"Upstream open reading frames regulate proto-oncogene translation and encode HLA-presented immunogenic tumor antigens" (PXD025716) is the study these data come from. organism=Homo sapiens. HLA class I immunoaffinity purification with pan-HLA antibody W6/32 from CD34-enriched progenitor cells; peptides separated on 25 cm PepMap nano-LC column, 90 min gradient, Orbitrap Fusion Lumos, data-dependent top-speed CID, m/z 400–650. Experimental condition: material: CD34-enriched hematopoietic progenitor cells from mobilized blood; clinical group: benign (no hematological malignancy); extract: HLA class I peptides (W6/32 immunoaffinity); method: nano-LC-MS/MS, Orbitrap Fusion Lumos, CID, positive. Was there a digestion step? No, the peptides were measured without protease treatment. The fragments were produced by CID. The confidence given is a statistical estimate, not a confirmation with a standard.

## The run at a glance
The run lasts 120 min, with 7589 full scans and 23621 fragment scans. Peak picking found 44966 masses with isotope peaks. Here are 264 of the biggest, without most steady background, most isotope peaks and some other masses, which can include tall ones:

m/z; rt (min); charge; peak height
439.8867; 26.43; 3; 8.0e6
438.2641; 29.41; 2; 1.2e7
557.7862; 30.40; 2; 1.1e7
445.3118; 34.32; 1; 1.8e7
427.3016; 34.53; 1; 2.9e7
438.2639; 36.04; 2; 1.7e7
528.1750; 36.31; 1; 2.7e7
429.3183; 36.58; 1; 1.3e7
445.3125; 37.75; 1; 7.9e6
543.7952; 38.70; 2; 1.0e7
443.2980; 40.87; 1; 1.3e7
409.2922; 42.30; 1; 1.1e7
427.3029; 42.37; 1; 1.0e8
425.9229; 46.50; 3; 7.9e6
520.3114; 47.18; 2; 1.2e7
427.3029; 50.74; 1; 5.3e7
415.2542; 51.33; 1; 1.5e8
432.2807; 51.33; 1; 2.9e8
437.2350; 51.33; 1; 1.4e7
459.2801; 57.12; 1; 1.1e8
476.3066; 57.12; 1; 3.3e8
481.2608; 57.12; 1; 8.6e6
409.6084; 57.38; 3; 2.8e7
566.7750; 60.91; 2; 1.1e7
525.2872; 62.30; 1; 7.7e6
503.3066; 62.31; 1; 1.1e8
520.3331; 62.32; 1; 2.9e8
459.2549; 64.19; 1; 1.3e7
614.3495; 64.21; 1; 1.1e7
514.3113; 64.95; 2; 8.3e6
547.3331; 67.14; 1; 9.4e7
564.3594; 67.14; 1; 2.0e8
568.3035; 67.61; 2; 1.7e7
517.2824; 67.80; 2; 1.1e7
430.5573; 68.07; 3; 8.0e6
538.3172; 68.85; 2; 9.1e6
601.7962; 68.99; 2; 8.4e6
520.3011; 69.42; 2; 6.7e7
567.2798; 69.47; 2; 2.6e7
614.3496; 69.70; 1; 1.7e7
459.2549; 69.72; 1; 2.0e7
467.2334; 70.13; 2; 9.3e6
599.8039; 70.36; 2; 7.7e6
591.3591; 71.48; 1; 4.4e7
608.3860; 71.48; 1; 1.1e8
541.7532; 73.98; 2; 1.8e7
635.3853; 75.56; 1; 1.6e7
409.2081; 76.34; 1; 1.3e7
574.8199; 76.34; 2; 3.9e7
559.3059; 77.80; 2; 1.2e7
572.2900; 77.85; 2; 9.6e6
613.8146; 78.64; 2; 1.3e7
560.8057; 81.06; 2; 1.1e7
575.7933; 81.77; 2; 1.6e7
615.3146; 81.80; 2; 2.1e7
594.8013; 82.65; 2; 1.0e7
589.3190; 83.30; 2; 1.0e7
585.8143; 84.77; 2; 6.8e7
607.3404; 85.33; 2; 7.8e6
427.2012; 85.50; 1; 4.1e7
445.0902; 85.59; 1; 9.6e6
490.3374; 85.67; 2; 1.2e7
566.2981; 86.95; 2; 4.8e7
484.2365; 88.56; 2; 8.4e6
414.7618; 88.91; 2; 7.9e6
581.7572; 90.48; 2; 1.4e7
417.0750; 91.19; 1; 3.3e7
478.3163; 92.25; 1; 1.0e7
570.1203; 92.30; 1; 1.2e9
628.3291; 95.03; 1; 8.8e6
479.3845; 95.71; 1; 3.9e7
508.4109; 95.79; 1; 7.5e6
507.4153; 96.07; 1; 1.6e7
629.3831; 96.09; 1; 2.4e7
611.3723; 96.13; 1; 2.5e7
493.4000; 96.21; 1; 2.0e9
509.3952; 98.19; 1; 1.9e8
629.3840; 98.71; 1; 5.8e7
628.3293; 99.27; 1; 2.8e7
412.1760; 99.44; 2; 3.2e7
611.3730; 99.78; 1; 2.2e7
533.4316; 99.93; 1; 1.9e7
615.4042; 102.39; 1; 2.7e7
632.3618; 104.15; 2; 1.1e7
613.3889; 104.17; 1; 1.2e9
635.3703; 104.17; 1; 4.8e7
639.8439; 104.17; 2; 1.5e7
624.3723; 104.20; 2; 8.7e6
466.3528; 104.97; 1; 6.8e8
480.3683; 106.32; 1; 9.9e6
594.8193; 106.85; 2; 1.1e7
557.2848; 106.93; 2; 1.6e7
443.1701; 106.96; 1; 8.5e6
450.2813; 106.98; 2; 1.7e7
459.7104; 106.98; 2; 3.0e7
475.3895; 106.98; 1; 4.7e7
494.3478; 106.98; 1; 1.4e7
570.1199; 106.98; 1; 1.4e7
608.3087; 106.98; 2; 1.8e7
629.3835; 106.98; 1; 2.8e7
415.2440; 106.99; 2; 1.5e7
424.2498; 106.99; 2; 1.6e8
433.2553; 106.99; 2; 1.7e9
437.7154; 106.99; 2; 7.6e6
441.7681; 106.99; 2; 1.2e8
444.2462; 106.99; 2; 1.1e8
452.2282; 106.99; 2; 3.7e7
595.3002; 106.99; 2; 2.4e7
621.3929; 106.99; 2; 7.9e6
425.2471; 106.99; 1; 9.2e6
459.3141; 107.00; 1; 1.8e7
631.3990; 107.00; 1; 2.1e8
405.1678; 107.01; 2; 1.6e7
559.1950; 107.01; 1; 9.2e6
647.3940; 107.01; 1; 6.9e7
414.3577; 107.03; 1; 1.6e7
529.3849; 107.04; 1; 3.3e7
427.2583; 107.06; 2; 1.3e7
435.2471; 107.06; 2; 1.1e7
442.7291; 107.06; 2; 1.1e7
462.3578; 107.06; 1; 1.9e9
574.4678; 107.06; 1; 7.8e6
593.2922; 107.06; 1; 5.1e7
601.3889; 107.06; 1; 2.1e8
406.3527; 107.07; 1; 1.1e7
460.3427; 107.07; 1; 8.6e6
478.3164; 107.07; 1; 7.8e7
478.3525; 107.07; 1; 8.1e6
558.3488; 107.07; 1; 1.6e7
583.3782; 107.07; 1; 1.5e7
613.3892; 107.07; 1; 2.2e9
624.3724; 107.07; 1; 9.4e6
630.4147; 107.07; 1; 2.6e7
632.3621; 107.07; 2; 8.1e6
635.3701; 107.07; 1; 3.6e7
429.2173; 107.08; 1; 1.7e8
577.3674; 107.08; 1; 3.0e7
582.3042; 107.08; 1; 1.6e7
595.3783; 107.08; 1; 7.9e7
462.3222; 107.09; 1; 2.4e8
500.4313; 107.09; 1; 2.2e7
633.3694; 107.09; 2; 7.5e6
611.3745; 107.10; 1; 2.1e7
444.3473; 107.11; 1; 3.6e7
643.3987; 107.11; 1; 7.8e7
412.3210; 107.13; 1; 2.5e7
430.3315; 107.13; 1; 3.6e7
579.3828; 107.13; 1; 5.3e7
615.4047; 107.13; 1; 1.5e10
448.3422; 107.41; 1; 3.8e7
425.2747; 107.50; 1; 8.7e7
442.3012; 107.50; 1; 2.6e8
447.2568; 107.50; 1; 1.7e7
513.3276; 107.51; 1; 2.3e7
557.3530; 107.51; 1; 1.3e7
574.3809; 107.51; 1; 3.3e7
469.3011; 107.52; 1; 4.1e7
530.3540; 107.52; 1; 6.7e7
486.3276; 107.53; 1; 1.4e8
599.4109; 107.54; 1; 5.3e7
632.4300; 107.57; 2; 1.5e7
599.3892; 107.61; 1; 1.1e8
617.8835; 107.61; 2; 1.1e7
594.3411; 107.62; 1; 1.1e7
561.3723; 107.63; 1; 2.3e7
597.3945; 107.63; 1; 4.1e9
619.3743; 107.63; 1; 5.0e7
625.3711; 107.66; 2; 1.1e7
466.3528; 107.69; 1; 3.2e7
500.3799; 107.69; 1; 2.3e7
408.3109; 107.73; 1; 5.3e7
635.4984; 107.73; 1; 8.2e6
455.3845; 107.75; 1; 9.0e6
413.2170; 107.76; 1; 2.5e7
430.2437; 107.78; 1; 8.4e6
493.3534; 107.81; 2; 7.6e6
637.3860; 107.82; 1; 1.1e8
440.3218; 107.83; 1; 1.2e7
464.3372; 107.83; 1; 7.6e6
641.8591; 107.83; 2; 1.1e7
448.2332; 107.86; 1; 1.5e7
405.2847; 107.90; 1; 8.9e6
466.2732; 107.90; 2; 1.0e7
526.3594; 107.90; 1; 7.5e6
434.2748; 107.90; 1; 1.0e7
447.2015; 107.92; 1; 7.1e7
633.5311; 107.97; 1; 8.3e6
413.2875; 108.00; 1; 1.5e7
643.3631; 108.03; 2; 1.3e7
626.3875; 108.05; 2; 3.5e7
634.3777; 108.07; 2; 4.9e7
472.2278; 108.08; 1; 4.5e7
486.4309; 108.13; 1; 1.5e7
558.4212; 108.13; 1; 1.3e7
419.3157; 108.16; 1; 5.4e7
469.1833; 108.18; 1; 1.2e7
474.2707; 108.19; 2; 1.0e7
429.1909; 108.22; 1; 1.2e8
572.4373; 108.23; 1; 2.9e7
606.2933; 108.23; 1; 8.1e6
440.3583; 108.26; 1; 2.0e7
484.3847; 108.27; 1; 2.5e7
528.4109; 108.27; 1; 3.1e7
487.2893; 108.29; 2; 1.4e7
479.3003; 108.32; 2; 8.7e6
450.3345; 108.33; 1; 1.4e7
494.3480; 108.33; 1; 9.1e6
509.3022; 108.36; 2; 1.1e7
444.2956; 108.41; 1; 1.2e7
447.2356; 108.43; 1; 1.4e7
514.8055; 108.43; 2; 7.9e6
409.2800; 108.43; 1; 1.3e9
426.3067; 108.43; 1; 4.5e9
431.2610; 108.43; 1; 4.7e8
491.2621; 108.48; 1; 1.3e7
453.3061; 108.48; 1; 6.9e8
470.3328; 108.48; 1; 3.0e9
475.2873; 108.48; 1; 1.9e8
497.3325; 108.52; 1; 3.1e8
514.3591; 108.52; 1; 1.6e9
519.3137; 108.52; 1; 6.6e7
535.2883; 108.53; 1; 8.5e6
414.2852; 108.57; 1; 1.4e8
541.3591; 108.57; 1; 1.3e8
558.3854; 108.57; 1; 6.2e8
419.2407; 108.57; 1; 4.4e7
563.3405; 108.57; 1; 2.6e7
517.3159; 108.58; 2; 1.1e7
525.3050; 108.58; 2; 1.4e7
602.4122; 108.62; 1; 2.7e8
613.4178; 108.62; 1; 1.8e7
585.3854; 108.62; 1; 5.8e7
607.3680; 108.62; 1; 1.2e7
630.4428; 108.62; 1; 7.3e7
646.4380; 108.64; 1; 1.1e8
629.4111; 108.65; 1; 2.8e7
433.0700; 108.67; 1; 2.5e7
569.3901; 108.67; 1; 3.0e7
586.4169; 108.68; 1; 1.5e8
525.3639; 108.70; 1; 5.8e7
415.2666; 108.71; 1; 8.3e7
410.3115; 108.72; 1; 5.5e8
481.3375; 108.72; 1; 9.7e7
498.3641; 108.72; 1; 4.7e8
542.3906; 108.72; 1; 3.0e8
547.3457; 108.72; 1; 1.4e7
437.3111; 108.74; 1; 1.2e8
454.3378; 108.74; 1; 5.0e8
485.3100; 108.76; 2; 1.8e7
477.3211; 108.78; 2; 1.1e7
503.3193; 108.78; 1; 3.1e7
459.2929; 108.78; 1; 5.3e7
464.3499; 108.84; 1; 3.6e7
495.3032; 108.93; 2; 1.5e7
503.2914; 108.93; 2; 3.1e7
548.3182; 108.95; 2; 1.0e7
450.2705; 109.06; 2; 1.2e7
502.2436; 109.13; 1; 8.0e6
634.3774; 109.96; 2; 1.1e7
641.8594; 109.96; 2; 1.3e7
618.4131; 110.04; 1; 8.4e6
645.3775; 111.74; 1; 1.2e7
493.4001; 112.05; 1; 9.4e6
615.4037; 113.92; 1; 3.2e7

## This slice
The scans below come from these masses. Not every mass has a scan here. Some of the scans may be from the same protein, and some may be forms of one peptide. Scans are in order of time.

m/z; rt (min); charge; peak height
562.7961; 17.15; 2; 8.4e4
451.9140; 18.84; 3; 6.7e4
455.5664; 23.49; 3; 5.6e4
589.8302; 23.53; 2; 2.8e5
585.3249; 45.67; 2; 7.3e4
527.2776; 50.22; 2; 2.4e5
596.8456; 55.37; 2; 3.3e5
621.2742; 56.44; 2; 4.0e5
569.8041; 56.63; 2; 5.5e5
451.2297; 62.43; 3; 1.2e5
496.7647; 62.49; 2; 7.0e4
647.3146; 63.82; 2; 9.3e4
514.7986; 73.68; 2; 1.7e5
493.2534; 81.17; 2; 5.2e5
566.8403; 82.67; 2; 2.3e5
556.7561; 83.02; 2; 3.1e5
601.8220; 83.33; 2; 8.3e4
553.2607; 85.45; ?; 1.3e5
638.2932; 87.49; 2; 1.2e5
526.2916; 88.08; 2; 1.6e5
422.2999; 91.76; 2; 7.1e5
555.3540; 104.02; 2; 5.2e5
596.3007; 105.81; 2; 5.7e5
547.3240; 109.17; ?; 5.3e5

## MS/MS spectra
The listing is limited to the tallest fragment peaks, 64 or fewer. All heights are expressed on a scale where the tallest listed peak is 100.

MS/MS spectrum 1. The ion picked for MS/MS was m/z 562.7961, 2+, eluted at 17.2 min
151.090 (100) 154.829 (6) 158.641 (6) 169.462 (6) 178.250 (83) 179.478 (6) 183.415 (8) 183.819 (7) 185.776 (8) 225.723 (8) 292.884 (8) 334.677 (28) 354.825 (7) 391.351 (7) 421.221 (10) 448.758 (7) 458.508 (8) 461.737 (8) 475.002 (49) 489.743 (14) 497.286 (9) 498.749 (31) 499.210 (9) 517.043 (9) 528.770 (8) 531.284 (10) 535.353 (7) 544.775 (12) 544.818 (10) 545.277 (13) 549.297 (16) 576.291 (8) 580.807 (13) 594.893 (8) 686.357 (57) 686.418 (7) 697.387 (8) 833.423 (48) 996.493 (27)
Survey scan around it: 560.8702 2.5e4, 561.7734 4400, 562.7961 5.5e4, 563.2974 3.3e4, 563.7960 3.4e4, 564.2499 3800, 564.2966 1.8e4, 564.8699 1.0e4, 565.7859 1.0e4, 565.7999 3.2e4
Hits:
#1 KYFHTSVSR (0.99)
Interpreted peaks: 686.357 y_6; 833.423 y_7; 498.749 y_8++; 334.677 y_6-H2O++; 996.493 y_8; 549.297 y_5; 489.743 y_8-H2O++; 421.221 b_3-H2O; 531.284 y_5-H2O; 576.291 b_4

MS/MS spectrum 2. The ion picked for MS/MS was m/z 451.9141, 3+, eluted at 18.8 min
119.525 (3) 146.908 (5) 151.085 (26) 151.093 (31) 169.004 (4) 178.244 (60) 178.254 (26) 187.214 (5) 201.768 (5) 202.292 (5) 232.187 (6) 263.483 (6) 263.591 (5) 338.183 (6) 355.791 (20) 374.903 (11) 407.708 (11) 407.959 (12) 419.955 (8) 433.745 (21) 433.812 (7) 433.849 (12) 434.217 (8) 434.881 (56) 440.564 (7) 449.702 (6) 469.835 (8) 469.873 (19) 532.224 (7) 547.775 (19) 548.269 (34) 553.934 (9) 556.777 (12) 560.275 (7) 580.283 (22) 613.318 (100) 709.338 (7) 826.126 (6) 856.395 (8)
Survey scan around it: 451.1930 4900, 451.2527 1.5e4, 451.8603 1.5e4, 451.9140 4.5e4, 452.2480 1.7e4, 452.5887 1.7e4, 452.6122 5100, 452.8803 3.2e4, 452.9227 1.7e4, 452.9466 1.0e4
Hits:
#1 KIQKFENQYR (0.99)
Interpreted peaks: 613.318 y_9++; 548.269 y_8-NH3++; 580.283 y_4; 547.775 y_8-H2O++; 556.777 y_8++; 856.395 y_6; 338.183 y_2

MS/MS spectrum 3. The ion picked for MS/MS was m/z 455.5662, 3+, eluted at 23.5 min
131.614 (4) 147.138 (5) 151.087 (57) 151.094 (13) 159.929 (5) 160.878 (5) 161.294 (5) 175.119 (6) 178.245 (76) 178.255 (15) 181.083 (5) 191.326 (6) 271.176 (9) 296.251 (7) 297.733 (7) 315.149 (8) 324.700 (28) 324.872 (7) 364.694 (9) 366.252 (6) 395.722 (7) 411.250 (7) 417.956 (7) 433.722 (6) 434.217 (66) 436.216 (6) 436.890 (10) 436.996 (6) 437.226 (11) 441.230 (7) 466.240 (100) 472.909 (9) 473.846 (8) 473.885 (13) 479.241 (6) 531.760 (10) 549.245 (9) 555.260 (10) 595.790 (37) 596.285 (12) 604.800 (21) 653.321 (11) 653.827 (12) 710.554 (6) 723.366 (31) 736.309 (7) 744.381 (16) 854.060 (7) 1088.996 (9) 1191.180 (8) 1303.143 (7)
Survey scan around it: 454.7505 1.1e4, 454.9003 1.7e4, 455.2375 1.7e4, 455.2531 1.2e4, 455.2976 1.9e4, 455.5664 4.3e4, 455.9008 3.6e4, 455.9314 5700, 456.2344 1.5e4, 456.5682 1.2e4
Hits:
#1 RVAFRDADMQR (0.99)
Interpreted peaks: 466.240 b_8++; 434.217 y_3; 595.790 b_10++; 604.800 y_10++; 596.285 y_10-NH3++; 531.760 b_9++; 555.260 y_9++; 549.245 y_4; 364.694 b_6-NH3++; 175.119 y_1

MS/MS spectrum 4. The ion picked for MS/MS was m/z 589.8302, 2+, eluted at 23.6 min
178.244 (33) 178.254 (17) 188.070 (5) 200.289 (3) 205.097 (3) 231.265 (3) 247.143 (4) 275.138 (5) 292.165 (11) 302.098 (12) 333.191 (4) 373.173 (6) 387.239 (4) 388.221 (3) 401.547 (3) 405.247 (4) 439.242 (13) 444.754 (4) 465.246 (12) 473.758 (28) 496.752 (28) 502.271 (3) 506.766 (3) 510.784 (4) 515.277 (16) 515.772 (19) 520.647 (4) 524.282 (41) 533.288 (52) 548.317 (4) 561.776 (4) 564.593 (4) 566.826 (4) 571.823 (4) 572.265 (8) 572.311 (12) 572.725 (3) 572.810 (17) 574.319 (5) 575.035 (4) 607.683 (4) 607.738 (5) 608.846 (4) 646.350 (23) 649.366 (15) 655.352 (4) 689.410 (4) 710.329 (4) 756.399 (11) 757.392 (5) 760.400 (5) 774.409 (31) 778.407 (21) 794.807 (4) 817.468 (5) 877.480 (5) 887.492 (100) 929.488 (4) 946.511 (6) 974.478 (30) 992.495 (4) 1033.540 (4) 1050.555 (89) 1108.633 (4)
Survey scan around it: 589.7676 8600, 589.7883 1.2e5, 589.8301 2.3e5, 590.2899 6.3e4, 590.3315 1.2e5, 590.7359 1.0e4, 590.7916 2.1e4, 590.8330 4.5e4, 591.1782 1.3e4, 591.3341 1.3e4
Hits:
#1 KYIQRQETI (0.99)
Interpreted peaks: 887.492 y_7; 1050.555 y_8; 524.282 b_8++; 774.409 y_6; 473.758 b_7++; 646.350 y_5; 515.772 b_8-NH3++; 515.277 b_8-H2O++; 465.246 b_7-NH3++; 292.165 b_2; 756.399 y_6-H2O; 946.511 b_7; 275.138 b_2-NH3; 817.468 b_6; 689.410 b_5; 929.488 b_7-NH3; 387.239 b_3-H2O; 405.247 b_3; 388.221 b_3-NH3
Likely also present: GEDVETSKKW [z=2] - 205.097 y_1; 302.098 b_3; 333.191 y_2; 548.317 y_4; 649.366 y_5; 778.407 y_6; 877.480 y_7; 974.478 b_9

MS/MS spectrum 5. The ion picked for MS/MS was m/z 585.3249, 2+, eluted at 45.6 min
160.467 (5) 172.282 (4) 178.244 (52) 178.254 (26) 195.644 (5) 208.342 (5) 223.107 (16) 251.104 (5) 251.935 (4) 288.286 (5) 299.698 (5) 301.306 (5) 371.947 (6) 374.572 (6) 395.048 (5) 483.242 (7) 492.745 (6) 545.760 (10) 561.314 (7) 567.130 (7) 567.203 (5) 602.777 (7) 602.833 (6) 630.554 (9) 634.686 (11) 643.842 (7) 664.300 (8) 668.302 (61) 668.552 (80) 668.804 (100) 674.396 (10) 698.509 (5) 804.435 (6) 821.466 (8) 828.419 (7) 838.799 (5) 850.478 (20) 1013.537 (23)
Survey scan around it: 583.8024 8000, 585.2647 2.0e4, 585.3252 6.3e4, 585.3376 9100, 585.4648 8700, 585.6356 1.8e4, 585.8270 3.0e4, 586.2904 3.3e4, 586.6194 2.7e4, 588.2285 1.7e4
Hits:
#1 RYAGLLFSSR (0.90)
Interpreted peaks: 1013.537 y_9; 850.478 y_8; 674.396 b_6; 821.466 b_7; 561.314 b_5; 804.435 b_7-NH3

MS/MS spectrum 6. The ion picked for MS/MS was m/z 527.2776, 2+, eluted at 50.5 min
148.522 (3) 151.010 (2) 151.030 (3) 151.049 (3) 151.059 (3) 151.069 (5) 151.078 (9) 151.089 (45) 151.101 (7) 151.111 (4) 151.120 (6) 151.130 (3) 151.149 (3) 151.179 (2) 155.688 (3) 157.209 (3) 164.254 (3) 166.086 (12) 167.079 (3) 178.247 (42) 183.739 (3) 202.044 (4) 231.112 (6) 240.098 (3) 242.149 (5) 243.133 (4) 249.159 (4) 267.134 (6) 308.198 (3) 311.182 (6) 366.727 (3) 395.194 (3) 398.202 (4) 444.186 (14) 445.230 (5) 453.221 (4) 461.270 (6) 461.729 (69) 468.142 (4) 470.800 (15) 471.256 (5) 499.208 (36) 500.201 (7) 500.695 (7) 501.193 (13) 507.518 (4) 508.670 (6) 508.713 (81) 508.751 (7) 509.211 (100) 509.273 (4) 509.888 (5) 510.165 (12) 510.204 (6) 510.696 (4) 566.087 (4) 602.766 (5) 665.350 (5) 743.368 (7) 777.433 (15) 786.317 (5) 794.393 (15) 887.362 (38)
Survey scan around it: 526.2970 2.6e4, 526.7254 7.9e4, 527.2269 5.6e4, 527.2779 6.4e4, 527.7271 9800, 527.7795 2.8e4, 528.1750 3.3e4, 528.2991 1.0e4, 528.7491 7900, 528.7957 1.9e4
Hits:
#1 GPRPWAEQL (0.95)
Interpreted peaks: 461.729 b_8++; 794.393 b_7; 743.368 y_6; 311.182 b_3; 665.350 b_6; 242.149 y_2-H2O; 243.133 y_2-NH3

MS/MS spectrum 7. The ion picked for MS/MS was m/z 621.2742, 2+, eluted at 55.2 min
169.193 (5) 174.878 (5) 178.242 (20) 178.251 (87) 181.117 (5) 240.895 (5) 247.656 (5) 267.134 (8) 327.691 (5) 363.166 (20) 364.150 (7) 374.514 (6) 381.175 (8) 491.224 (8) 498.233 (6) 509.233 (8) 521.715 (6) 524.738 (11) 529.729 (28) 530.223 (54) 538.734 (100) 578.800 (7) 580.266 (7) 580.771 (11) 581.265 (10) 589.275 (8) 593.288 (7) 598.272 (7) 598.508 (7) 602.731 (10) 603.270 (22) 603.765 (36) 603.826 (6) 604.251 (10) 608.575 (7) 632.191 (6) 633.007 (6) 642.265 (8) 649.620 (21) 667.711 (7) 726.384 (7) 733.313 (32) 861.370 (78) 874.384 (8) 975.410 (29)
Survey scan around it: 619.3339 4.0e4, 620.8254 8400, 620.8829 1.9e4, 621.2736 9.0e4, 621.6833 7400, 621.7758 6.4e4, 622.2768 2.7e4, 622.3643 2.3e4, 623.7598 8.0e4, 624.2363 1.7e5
Hits:
#1 YWM[+15.9949]HVQNTF (0.99)
Interpreted peaks: 538.734 b_8++; 861.370 b_6; 530.223 b_8-NH3++; 733.313 b_5; 975.410 b_7; 529.729 b_8-H2O++; 363.166 y_3-H2O; 267.134 y_2; 874.384 y_7-H2O; 491.224 y_4-H2O; 589.275 precursor-CH4SO++; 381.175 y_3; 509.233 y_4; 364.150 y_3-NH3

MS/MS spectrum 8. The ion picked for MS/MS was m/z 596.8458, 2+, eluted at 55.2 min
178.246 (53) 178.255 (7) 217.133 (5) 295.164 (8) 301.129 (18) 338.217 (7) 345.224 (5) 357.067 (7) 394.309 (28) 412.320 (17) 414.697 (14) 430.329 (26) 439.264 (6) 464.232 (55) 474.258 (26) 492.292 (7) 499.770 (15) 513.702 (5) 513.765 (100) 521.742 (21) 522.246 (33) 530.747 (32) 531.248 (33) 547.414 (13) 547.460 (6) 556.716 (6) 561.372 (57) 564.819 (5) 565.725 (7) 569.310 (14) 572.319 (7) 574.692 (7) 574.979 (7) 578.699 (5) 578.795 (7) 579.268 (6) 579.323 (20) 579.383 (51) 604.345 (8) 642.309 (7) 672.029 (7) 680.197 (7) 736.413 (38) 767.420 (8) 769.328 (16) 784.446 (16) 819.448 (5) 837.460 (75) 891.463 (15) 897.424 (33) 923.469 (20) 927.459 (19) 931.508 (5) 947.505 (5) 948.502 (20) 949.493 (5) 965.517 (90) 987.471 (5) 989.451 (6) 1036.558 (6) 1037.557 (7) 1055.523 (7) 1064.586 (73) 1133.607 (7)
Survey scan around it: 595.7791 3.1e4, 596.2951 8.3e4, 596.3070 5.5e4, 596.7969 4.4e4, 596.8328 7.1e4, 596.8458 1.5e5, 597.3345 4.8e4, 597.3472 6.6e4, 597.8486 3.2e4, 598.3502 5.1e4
Hits:
#1 KVQTFPFLGR (0.99)
Interpreted peaks: 965.517 y_8; 837.460 y_7; 1064.586 y_9; 736.413 y_6; 474.258 y_8-H2O++; 604.345 b_5; 338.217 b_3-H2O; 572.319 y_5-NH3; 492.292 y_4; 439.264 b_4-H2O; 819.448 y_7-H2O; 947.505 y_8-H2O; 345.224 y_3

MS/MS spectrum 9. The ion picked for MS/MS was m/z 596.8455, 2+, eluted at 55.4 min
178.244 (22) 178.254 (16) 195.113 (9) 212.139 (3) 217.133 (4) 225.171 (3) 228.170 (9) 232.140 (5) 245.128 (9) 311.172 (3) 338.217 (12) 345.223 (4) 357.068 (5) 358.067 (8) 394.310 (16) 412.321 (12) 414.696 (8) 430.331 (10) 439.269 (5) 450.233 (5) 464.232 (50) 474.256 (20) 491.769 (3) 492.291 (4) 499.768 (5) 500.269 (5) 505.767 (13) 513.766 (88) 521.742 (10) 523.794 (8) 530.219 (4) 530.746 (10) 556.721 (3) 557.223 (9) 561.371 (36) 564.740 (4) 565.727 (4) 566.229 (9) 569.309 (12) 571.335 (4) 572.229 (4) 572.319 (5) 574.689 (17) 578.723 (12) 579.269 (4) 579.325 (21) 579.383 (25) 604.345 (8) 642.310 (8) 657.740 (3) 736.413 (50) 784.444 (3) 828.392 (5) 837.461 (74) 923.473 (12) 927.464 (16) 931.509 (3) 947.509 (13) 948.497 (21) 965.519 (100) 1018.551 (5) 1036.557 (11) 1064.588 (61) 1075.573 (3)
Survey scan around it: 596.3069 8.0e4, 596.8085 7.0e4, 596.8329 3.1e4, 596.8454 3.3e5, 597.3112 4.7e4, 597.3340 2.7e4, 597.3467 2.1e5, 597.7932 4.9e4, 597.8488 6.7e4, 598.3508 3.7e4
Same precursor as scan 8 and at about the same time. Shared peaks include that scan's b_5, y_3, y_4, y_6, y_7, y_8 and y_9.
Hits:
#1 KVQTFPFLGR (0.99)
Interpreted peaks: 965.519 y_8; 837.461 y_7; 1064.588 y_9; 736.413 y_6; 948.497 y_8-NH3; 474.256 y_8-H2O++; 947.509 y_8-H2O; 338.217 b_3-H2O; 245.128 FP internal; 228.170 b_2; 604.345 b_5; 523.794 y_9-H2O++; 572.319 y_5-NH3; 232.140 y_2; 439.269 b_4-H2O; 492.291 y_4; 345.223 y_3; 217.133 FP-CO internal

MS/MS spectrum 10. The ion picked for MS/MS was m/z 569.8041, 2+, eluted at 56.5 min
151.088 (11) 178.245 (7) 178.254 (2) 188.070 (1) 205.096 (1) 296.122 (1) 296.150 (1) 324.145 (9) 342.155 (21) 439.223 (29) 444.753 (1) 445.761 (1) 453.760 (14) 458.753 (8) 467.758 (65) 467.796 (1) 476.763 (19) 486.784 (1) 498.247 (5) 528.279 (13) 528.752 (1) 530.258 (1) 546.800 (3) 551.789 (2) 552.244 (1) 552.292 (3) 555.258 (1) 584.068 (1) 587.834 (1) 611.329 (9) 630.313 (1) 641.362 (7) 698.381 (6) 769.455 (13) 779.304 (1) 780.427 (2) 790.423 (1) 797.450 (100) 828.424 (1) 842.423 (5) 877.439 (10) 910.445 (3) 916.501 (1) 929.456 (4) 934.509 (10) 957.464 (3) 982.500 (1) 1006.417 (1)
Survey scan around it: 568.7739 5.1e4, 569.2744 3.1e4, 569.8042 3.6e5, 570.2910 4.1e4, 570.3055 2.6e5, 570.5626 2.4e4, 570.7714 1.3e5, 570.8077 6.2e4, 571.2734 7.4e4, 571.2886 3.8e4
Hits:
#1 RELEIGVHW (0.99)
Interpreted peaks: 797.450 b_7; 467.758 b_8++; 342.155 y_2; 528.279 b_4; 769.455 a_7; 934.509 b_8; 611.329 y_5; 324.145 y_2-H2O; 458.753 b_8-H2O++; 641.362 b_5; 698.381 b_6; 498.247 y_4; 780.427 b_7-NH3; 982.500 y_8; 205.096 y_1; 916.501 b_8-H2O

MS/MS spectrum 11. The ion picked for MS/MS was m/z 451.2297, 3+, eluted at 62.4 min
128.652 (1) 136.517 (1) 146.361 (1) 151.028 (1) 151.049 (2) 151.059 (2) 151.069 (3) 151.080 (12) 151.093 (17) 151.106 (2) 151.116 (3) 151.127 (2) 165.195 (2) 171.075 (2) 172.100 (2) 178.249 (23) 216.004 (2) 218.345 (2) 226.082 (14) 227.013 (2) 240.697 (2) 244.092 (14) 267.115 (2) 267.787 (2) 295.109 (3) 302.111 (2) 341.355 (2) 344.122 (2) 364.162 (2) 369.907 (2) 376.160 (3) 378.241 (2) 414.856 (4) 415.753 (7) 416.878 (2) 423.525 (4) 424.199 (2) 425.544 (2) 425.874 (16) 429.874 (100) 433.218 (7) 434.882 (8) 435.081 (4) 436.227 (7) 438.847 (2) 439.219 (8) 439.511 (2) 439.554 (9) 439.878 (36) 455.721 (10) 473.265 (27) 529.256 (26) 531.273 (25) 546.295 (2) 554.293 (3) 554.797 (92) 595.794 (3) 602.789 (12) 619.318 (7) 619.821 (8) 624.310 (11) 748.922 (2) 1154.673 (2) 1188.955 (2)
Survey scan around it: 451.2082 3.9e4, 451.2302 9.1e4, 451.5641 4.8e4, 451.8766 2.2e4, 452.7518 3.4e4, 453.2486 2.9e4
Hits:
#1 NEYDSLRLRW (0.90)
Interpreted peaks: 554.797 y_8++; 473.265 y_7++; 226.082 b_2-H2O; 244.092 b_2; 619.821 y_9++ M+1; 619.318 y_9++; 415.753 y_6++

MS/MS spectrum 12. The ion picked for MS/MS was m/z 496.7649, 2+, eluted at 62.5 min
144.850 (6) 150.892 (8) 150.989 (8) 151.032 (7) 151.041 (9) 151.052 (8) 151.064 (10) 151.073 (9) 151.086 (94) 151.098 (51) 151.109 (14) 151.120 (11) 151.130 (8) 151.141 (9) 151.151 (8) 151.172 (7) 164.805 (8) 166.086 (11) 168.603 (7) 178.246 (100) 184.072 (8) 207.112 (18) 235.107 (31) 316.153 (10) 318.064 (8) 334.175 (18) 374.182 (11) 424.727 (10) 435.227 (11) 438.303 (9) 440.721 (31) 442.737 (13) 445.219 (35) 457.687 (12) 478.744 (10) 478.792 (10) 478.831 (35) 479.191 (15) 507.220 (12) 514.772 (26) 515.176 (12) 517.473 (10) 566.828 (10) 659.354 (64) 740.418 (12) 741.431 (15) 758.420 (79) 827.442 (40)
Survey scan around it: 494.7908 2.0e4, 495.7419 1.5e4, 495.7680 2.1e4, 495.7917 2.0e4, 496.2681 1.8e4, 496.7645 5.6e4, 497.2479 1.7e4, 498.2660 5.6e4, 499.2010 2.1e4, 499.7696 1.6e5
Hits:
#1 AYVTLAAHF (0.99)
Interpreted peaks: 758.420 y_7; 659.354 y_6; 827.442 b_8; 445.219 y_4; 235.107 b_2; 334.175 b_3; 207.112 a_2; 374.182 y_3; 435.227 b_4; 166.086 y_1

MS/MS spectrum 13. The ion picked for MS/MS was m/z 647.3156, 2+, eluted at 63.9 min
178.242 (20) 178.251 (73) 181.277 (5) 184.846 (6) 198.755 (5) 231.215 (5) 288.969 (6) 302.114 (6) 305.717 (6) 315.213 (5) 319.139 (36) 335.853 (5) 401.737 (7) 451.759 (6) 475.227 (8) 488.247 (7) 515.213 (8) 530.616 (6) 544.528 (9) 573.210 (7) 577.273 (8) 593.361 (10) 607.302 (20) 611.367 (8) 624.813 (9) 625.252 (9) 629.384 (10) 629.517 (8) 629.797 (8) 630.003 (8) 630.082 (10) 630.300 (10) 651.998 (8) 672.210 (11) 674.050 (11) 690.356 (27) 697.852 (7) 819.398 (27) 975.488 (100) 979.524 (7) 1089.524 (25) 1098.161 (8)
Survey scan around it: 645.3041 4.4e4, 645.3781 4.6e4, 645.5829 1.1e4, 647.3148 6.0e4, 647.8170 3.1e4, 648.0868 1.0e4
Hits:
#1 REYQLEGVNW (0.99)
Interpreted peaks: 975.488 b_8; 319.139 y_2; 690.356 b_5; 819.398 b_6; 1089.524 b_9; 475.227 y_4; 577.273 b_4; 488.247 b_8++; 302.114 y_2-NH3

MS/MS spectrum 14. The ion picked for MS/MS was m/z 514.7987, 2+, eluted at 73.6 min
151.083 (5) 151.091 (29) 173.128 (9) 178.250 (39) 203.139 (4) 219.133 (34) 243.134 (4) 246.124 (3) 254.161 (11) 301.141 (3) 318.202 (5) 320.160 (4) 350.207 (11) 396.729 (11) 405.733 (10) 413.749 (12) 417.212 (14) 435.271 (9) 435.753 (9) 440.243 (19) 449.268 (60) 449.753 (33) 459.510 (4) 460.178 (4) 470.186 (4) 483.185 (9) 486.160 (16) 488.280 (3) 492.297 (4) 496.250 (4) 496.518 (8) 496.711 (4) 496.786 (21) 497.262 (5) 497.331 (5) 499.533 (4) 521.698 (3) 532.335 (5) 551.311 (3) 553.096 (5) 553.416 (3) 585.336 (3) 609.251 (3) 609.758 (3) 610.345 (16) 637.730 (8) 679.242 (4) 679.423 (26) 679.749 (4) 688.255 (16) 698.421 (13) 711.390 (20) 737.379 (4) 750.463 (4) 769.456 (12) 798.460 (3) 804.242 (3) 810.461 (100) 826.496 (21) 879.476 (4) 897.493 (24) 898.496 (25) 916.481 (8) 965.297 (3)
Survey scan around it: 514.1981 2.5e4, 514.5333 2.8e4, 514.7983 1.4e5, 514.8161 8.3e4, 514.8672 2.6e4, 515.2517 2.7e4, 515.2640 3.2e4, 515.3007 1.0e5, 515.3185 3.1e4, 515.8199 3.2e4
Hits:
#1 RPGWLTVSL (0.99)
Interpreted peaks: 810.461 b_7; 219.133 y_2; 898.496 b_8 M+1; 897.493 b_8; 711.390 b_6; 440.243 b_8-H2O++; 610.345 b_5; 396.729 b_7-H2O++; 254.161 b_2; 405.733 b_7++; 318.202 y_3; 532.335 y_5; 497.262 b_4; 879.476 b_8-H2O

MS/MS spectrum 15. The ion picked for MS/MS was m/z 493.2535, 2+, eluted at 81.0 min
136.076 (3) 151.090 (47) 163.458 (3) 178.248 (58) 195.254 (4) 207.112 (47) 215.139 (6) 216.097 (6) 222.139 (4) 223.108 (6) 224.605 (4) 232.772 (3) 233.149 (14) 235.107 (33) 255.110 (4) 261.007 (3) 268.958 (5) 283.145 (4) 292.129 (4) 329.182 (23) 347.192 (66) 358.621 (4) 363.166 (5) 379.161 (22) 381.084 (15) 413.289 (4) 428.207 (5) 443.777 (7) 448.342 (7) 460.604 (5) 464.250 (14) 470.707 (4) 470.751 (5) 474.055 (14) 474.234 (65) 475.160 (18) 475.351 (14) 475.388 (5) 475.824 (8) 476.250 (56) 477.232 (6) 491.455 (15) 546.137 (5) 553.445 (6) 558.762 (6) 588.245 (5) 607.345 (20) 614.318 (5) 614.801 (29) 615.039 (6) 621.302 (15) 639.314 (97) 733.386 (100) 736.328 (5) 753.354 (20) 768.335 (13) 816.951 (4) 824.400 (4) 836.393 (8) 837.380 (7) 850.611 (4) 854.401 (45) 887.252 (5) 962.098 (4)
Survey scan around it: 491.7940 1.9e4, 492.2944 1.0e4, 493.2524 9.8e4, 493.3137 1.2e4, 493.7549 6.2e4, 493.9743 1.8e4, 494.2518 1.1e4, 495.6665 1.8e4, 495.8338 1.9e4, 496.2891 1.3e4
Hits:
#1 AYGSLFNTI (0.99)
Interpreted peaks: 733.386 y_7-H2O; 639.314 b_6; 347.192 y_3; 474.234 b_5-H2O; 476.250 y_4-H2O; 207.112 a_2; 854.401 b_8; 235.107 b_2; 329.182 y_3-H2O; 379.161 b_4; 753.354 b_7; 607.345 y_5; 621.302 b_6-H2O; 233.149 y_2; 836.393 b_8-H2O; 837.380 b_8-NH3; 216.097 NT internal; 215.139 y_2-H2O; 477.232 y_4-NH3; 736.328 b_7-NH3; 363.166 FNT internal; 292.129 b_3; 136.076 Y immonium

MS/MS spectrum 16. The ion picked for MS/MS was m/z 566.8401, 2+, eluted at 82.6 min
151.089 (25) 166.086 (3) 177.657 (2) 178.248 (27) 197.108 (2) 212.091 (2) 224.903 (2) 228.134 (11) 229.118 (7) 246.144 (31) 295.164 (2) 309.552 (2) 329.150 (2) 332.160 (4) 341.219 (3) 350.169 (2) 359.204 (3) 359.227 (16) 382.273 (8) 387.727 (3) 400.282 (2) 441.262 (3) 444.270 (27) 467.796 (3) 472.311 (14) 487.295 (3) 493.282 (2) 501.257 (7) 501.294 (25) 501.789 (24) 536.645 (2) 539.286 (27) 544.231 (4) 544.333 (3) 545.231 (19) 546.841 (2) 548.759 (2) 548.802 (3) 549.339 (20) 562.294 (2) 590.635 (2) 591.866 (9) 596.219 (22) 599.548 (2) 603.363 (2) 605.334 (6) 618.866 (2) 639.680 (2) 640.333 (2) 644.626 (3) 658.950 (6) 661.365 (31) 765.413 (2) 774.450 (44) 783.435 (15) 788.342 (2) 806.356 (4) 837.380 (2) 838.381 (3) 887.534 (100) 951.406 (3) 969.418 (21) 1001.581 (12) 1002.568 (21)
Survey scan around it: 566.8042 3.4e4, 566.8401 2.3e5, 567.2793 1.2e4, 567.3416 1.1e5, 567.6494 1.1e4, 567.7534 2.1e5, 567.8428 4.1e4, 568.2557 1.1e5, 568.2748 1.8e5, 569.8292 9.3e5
Hits:
#1 RYLEVLINL (0.99)
Interpreted peaks: 887.534 b_7; 774.450 b_6; 246.144 y_2; 661.365 b_5; 444.270 b_7++; 501.294 b_8++; 359.227 y_3; 472.311 y_4; 1001.581 b_8; 228.134 y_2-H2O; 229.118 y_2-NH3; 341.219 y_3-H2O; 387.727 b_6++; 562.294 b_4
Likely also present: SEYDTPLYF [z=2] - 166.086 y_1; 329.150 y_2; 539.286 y_4; 596.219 b_5; 640.333 y_5; 806.356 b_7; 969.418 b_8

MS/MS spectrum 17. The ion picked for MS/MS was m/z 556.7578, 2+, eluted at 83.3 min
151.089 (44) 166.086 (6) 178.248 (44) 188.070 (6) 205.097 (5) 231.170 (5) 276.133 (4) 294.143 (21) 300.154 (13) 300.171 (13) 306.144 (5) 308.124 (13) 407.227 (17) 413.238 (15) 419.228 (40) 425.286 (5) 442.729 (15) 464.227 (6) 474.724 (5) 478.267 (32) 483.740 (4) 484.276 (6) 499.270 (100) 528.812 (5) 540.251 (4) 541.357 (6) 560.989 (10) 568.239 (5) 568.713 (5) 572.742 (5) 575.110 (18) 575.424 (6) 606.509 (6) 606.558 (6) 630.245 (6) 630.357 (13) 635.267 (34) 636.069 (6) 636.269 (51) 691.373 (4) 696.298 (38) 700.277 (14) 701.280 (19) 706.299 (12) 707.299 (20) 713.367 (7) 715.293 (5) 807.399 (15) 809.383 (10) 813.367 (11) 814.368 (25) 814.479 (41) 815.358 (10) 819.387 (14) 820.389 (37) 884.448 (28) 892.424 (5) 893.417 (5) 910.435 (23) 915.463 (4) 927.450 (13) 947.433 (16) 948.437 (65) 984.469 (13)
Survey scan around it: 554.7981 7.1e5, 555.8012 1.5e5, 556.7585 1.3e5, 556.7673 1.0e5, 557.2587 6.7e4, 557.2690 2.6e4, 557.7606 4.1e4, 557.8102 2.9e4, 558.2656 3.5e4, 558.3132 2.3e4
Hits:
#1 MATSEWIQF (0.90)
Interpreted peaks: 910.435 y_7; 294.143 y_2; 407.227 y_3; 947.433 b_8; 706.299 b_6; 809.383 y_6; 166.086 y_1; 892.424 y_7-H2O; 893.417 y_7-NH3; 276.133 a_3

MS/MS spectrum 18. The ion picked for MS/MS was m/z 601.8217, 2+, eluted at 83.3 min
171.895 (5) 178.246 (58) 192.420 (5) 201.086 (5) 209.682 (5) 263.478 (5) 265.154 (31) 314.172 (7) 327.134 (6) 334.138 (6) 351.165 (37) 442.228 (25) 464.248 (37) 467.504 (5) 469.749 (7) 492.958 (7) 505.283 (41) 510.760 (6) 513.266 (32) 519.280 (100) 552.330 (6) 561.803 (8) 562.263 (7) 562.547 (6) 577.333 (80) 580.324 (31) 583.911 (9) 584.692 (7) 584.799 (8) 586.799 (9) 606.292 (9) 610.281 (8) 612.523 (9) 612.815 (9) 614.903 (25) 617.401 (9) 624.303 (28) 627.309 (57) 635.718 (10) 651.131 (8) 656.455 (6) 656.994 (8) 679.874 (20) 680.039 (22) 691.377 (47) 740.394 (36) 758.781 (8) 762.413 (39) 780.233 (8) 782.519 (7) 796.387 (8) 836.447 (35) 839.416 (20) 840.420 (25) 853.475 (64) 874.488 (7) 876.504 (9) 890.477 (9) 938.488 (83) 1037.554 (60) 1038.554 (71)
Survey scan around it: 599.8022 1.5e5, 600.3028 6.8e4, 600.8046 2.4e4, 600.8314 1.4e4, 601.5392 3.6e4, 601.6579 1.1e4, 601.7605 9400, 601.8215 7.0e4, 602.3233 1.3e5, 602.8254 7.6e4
Hits:
#1 YYVRAWVVF (0.98)
Interpreted peaks: 519.280 b_8++; 938.488 b_7; 1037.554 b_8; 265.154 y_2; 839.416 b_6; 876.504 y_7; 469.749 b_7++; 327.134 b_2; 510.760 b_8-NH3++
Likely also present: AEIQANLIGQF [z=2] - 201.086 b_2; 314.172 b_3; 351.165 y_3; 442.228 b_4; 464.248 y_4; 513.266 b_5; 577.333 y_5; 627.309 b_6; 691.377 y_6; 740.394 b_7; 762.413 y_7; 853.475 b_8; 890.477 y_8; 1038.554 b_10

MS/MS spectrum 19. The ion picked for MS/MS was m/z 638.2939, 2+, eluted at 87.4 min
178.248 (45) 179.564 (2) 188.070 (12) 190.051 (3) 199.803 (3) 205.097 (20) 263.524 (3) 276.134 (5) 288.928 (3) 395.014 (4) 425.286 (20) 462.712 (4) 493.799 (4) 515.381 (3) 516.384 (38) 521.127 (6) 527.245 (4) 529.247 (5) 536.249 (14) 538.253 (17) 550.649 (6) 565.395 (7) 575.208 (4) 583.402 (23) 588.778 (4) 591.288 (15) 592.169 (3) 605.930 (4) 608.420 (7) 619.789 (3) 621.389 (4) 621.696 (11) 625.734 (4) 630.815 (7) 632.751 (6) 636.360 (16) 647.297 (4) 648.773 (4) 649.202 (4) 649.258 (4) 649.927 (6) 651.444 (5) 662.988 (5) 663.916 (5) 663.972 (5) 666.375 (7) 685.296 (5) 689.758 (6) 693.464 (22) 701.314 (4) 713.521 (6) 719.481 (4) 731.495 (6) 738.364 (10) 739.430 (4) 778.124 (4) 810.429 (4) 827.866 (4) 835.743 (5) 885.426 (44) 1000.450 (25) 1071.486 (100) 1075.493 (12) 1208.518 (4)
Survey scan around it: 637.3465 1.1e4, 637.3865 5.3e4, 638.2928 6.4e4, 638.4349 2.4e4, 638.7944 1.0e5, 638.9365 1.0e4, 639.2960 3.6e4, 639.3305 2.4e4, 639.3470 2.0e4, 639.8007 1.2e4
Hits:
#1 AEFSRFFDAW (0.99)
Interpreted peaks: 1071.486 b_9; 885.426 b_7; 1000.450 b_8; 205.097 y_1; 538.253 y_8++; 591.288 b_5; 536.249 b_9++; 1075.493 y_8; 276.134 y_2; 685.296 y_5; 529.247 y_8-H2O++; 527.245 b_9-H2O++

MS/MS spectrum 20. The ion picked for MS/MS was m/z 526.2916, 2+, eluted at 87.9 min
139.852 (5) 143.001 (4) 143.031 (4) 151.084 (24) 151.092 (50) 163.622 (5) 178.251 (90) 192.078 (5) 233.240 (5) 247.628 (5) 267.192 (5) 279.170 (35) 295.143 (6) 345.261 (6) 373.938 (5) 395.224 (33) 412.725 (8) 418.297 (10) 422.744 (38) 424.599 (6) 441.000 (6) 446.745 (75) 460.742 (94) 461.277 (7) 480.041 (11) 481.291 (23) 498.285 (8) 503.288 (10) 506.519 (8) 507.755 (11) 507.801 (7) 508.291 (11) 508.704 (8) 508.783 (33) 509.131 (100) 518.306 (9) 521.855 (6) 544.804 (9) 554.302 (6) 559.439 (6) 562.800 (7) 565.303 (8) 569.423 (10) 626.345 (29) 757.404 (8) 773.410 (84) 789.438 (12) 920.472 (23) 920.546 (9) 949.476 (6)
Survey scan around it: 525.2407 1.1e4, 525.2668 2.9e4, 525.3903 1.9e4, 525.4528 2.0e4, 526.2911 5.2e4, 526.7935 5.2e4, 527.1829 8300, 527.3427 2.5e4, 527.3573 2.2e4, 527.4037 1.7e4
Hits:
#1 MPRLGAFFL (0.99)
Interpreted peaks: 460.742 b_8++; 773.410 b_7; 279.170 y_2; 626.345 b_6; 920.472 b_8; 920.546 y_8; 498.285 b_4; 554.302 y_5

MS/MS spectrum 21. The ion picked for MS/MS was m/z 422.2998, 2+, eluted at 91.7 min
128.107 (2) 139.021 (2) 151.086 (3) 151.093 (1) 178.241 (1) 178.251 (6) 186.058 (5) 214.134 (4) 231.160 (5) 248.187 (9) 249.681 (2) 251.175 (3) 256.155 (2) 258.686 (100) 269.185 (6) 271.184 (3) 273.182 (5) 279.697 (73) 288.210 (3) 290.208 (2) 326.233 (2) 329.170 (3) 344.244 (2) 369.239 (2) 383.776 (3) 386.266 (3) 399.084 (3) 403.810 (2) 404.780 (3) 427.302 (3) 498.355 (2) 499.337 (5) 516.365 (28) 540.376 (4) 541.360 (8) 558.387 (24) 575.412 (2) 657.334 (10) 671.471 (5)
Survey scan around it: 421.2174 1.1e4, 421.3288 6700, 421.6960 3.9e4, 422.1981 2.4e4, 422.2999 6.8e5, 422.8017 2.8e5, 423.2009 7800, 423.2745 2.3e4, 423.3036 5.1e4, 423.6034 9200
Hits: unidentified

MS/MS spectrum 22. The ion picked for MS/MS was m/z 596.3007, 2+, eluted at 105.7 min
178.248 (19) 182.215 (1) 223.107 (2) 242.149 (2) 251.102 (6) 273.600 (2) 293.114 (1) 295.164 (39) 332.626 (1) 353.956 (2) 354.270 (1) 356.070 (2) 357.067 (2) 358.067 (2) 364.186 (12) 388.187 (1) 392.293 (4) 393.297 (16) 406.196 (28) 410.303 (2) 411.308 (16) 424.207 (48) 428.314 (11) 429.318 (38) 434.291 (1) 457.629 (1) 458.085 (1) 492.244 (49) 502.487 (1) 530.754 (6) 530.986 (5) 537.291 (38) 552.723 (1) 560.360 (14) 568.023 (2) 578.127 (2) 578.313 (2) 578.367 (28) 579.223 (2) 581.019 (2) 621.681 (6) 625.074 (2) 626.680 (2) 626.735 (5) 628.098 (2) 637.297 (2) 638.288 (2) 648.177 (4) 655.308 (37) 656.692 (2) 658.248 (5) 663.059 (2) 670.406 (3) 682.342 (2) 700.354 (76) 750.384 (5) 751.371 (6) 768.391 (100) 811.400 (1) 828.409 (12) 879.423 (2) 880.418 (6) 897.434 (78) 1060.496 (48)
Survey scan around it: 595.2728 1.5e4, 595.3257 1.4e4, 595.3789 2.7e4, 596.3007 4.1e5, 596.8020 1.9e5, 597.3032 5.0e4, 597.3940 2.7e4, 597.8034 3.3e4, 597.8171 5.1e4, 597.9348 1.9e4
Hits:
#1 SYLQYLEYL (0.99)
Interpreted peaks: 768.391 b_6; 897.434 b_7; 700.354 y_5; 492.244 b_4; 1060.496 b_8; 424.207 y_3; 295.164 y_2; 537.291 y_4; 655.308 b_5; 406.196 y_3-H2O; 828.409 y_6; 364.186 b_3; 251.102 b_2; 751.371 b_6-NH3; 750.384 b_6-H2O; 682.342 y_5-H2O; 223.107 a_2; 242.149 LQ internal; 879.423 b_7-H2O; 637.297 b_5-H2O; 293.114 EY internal

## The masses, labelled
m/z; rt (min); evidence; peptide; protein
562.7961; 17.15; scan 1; KYFHTSVSR; HLA-E
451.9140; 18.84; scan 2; KIQKFENQYR; MX1
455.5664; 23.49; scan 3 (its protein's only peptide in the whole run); RVAFRDADMQR; ZNF622 (rests on one peptide)
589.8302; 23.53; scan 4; KYIQRQETI; MX1
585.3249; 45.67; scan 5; RYAGLLFSSR; POLD1
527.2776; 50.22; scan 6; GPRPWAEQL; PKN3
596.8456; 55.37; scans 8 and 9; KVQTFPFLGR; POLD1
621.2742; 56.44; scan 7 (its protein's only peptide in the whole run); YWM[+15.9949]HVQNTF; KLHL24 (rests on one peptide)
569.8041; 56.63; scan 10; RELEIGVHW; PKN3
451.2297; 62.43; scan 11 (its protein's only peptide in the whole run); NEYDSLRLRW; NSUN3 (rests on one peptide)
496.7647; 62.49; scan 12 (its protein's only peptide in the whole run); AYVTLAAHF; ZBED1 (rests on one peptide)
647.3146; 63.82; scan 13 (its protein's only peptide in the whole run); REYQLEGVNW; CHD8 (or a close relative) (rests on one peptide)
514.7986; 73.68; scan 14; RPGWLTVSL; DHCR24
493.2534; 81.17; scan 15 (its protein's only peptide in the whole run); AYGSLFNTI; KYAT3 (rests on one peptide)
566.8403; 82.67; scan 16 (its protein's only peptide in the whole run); RYLEVLINL; RBM43 (rests on one peptide)
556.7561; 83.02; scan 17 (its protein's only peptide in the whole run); MATSEWIQF; C19orf47 (rests on one peptide)
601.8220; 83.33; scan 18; YYVRAWVVF; DHCR24
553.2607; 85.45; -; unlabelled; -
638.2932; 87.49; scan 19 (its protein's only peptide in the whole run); AEFSRFFDAW; ZSWIM9 (rests on one peptide)
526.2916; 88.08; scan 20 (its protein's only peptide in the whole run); MPRLGAFFL; GINS3 (rests on one peptide)
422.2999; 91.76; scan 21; unlabelled; -
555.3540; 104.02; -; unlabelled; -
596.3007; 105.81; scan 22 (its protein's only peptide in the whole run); SYLQYLEYL; PRMT5 (rests on one peptide)
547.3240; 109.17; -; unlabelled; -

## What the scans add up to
- Scans 2 and 4: 2 peptides of Interferon-induced GTP-binding protein Mx1 (MX1, P20591). These scans cover residues 204-212 and 432-441 of its 662 residues.
- Scans 5, 8 and 9: 2 peptides of DNA polymerase delta catalytic subunit (POLD1, P28340). These scans cover residues 414-423 and 808-817 of its 1107 residues.
- Scans 6 and 10: 2 peptides of Serine/threonine-protein kinase N3 (PKN3, Q6P5Z2). These scans cover residues 94-102 and 366-374 of its 889 residues.
- Scans 14 and 18: 2 peptides of Delta(24)-sterol reductase (DHCR24, Q15392). These scans cover residues 50-58 and 94-102 of its 516 residues.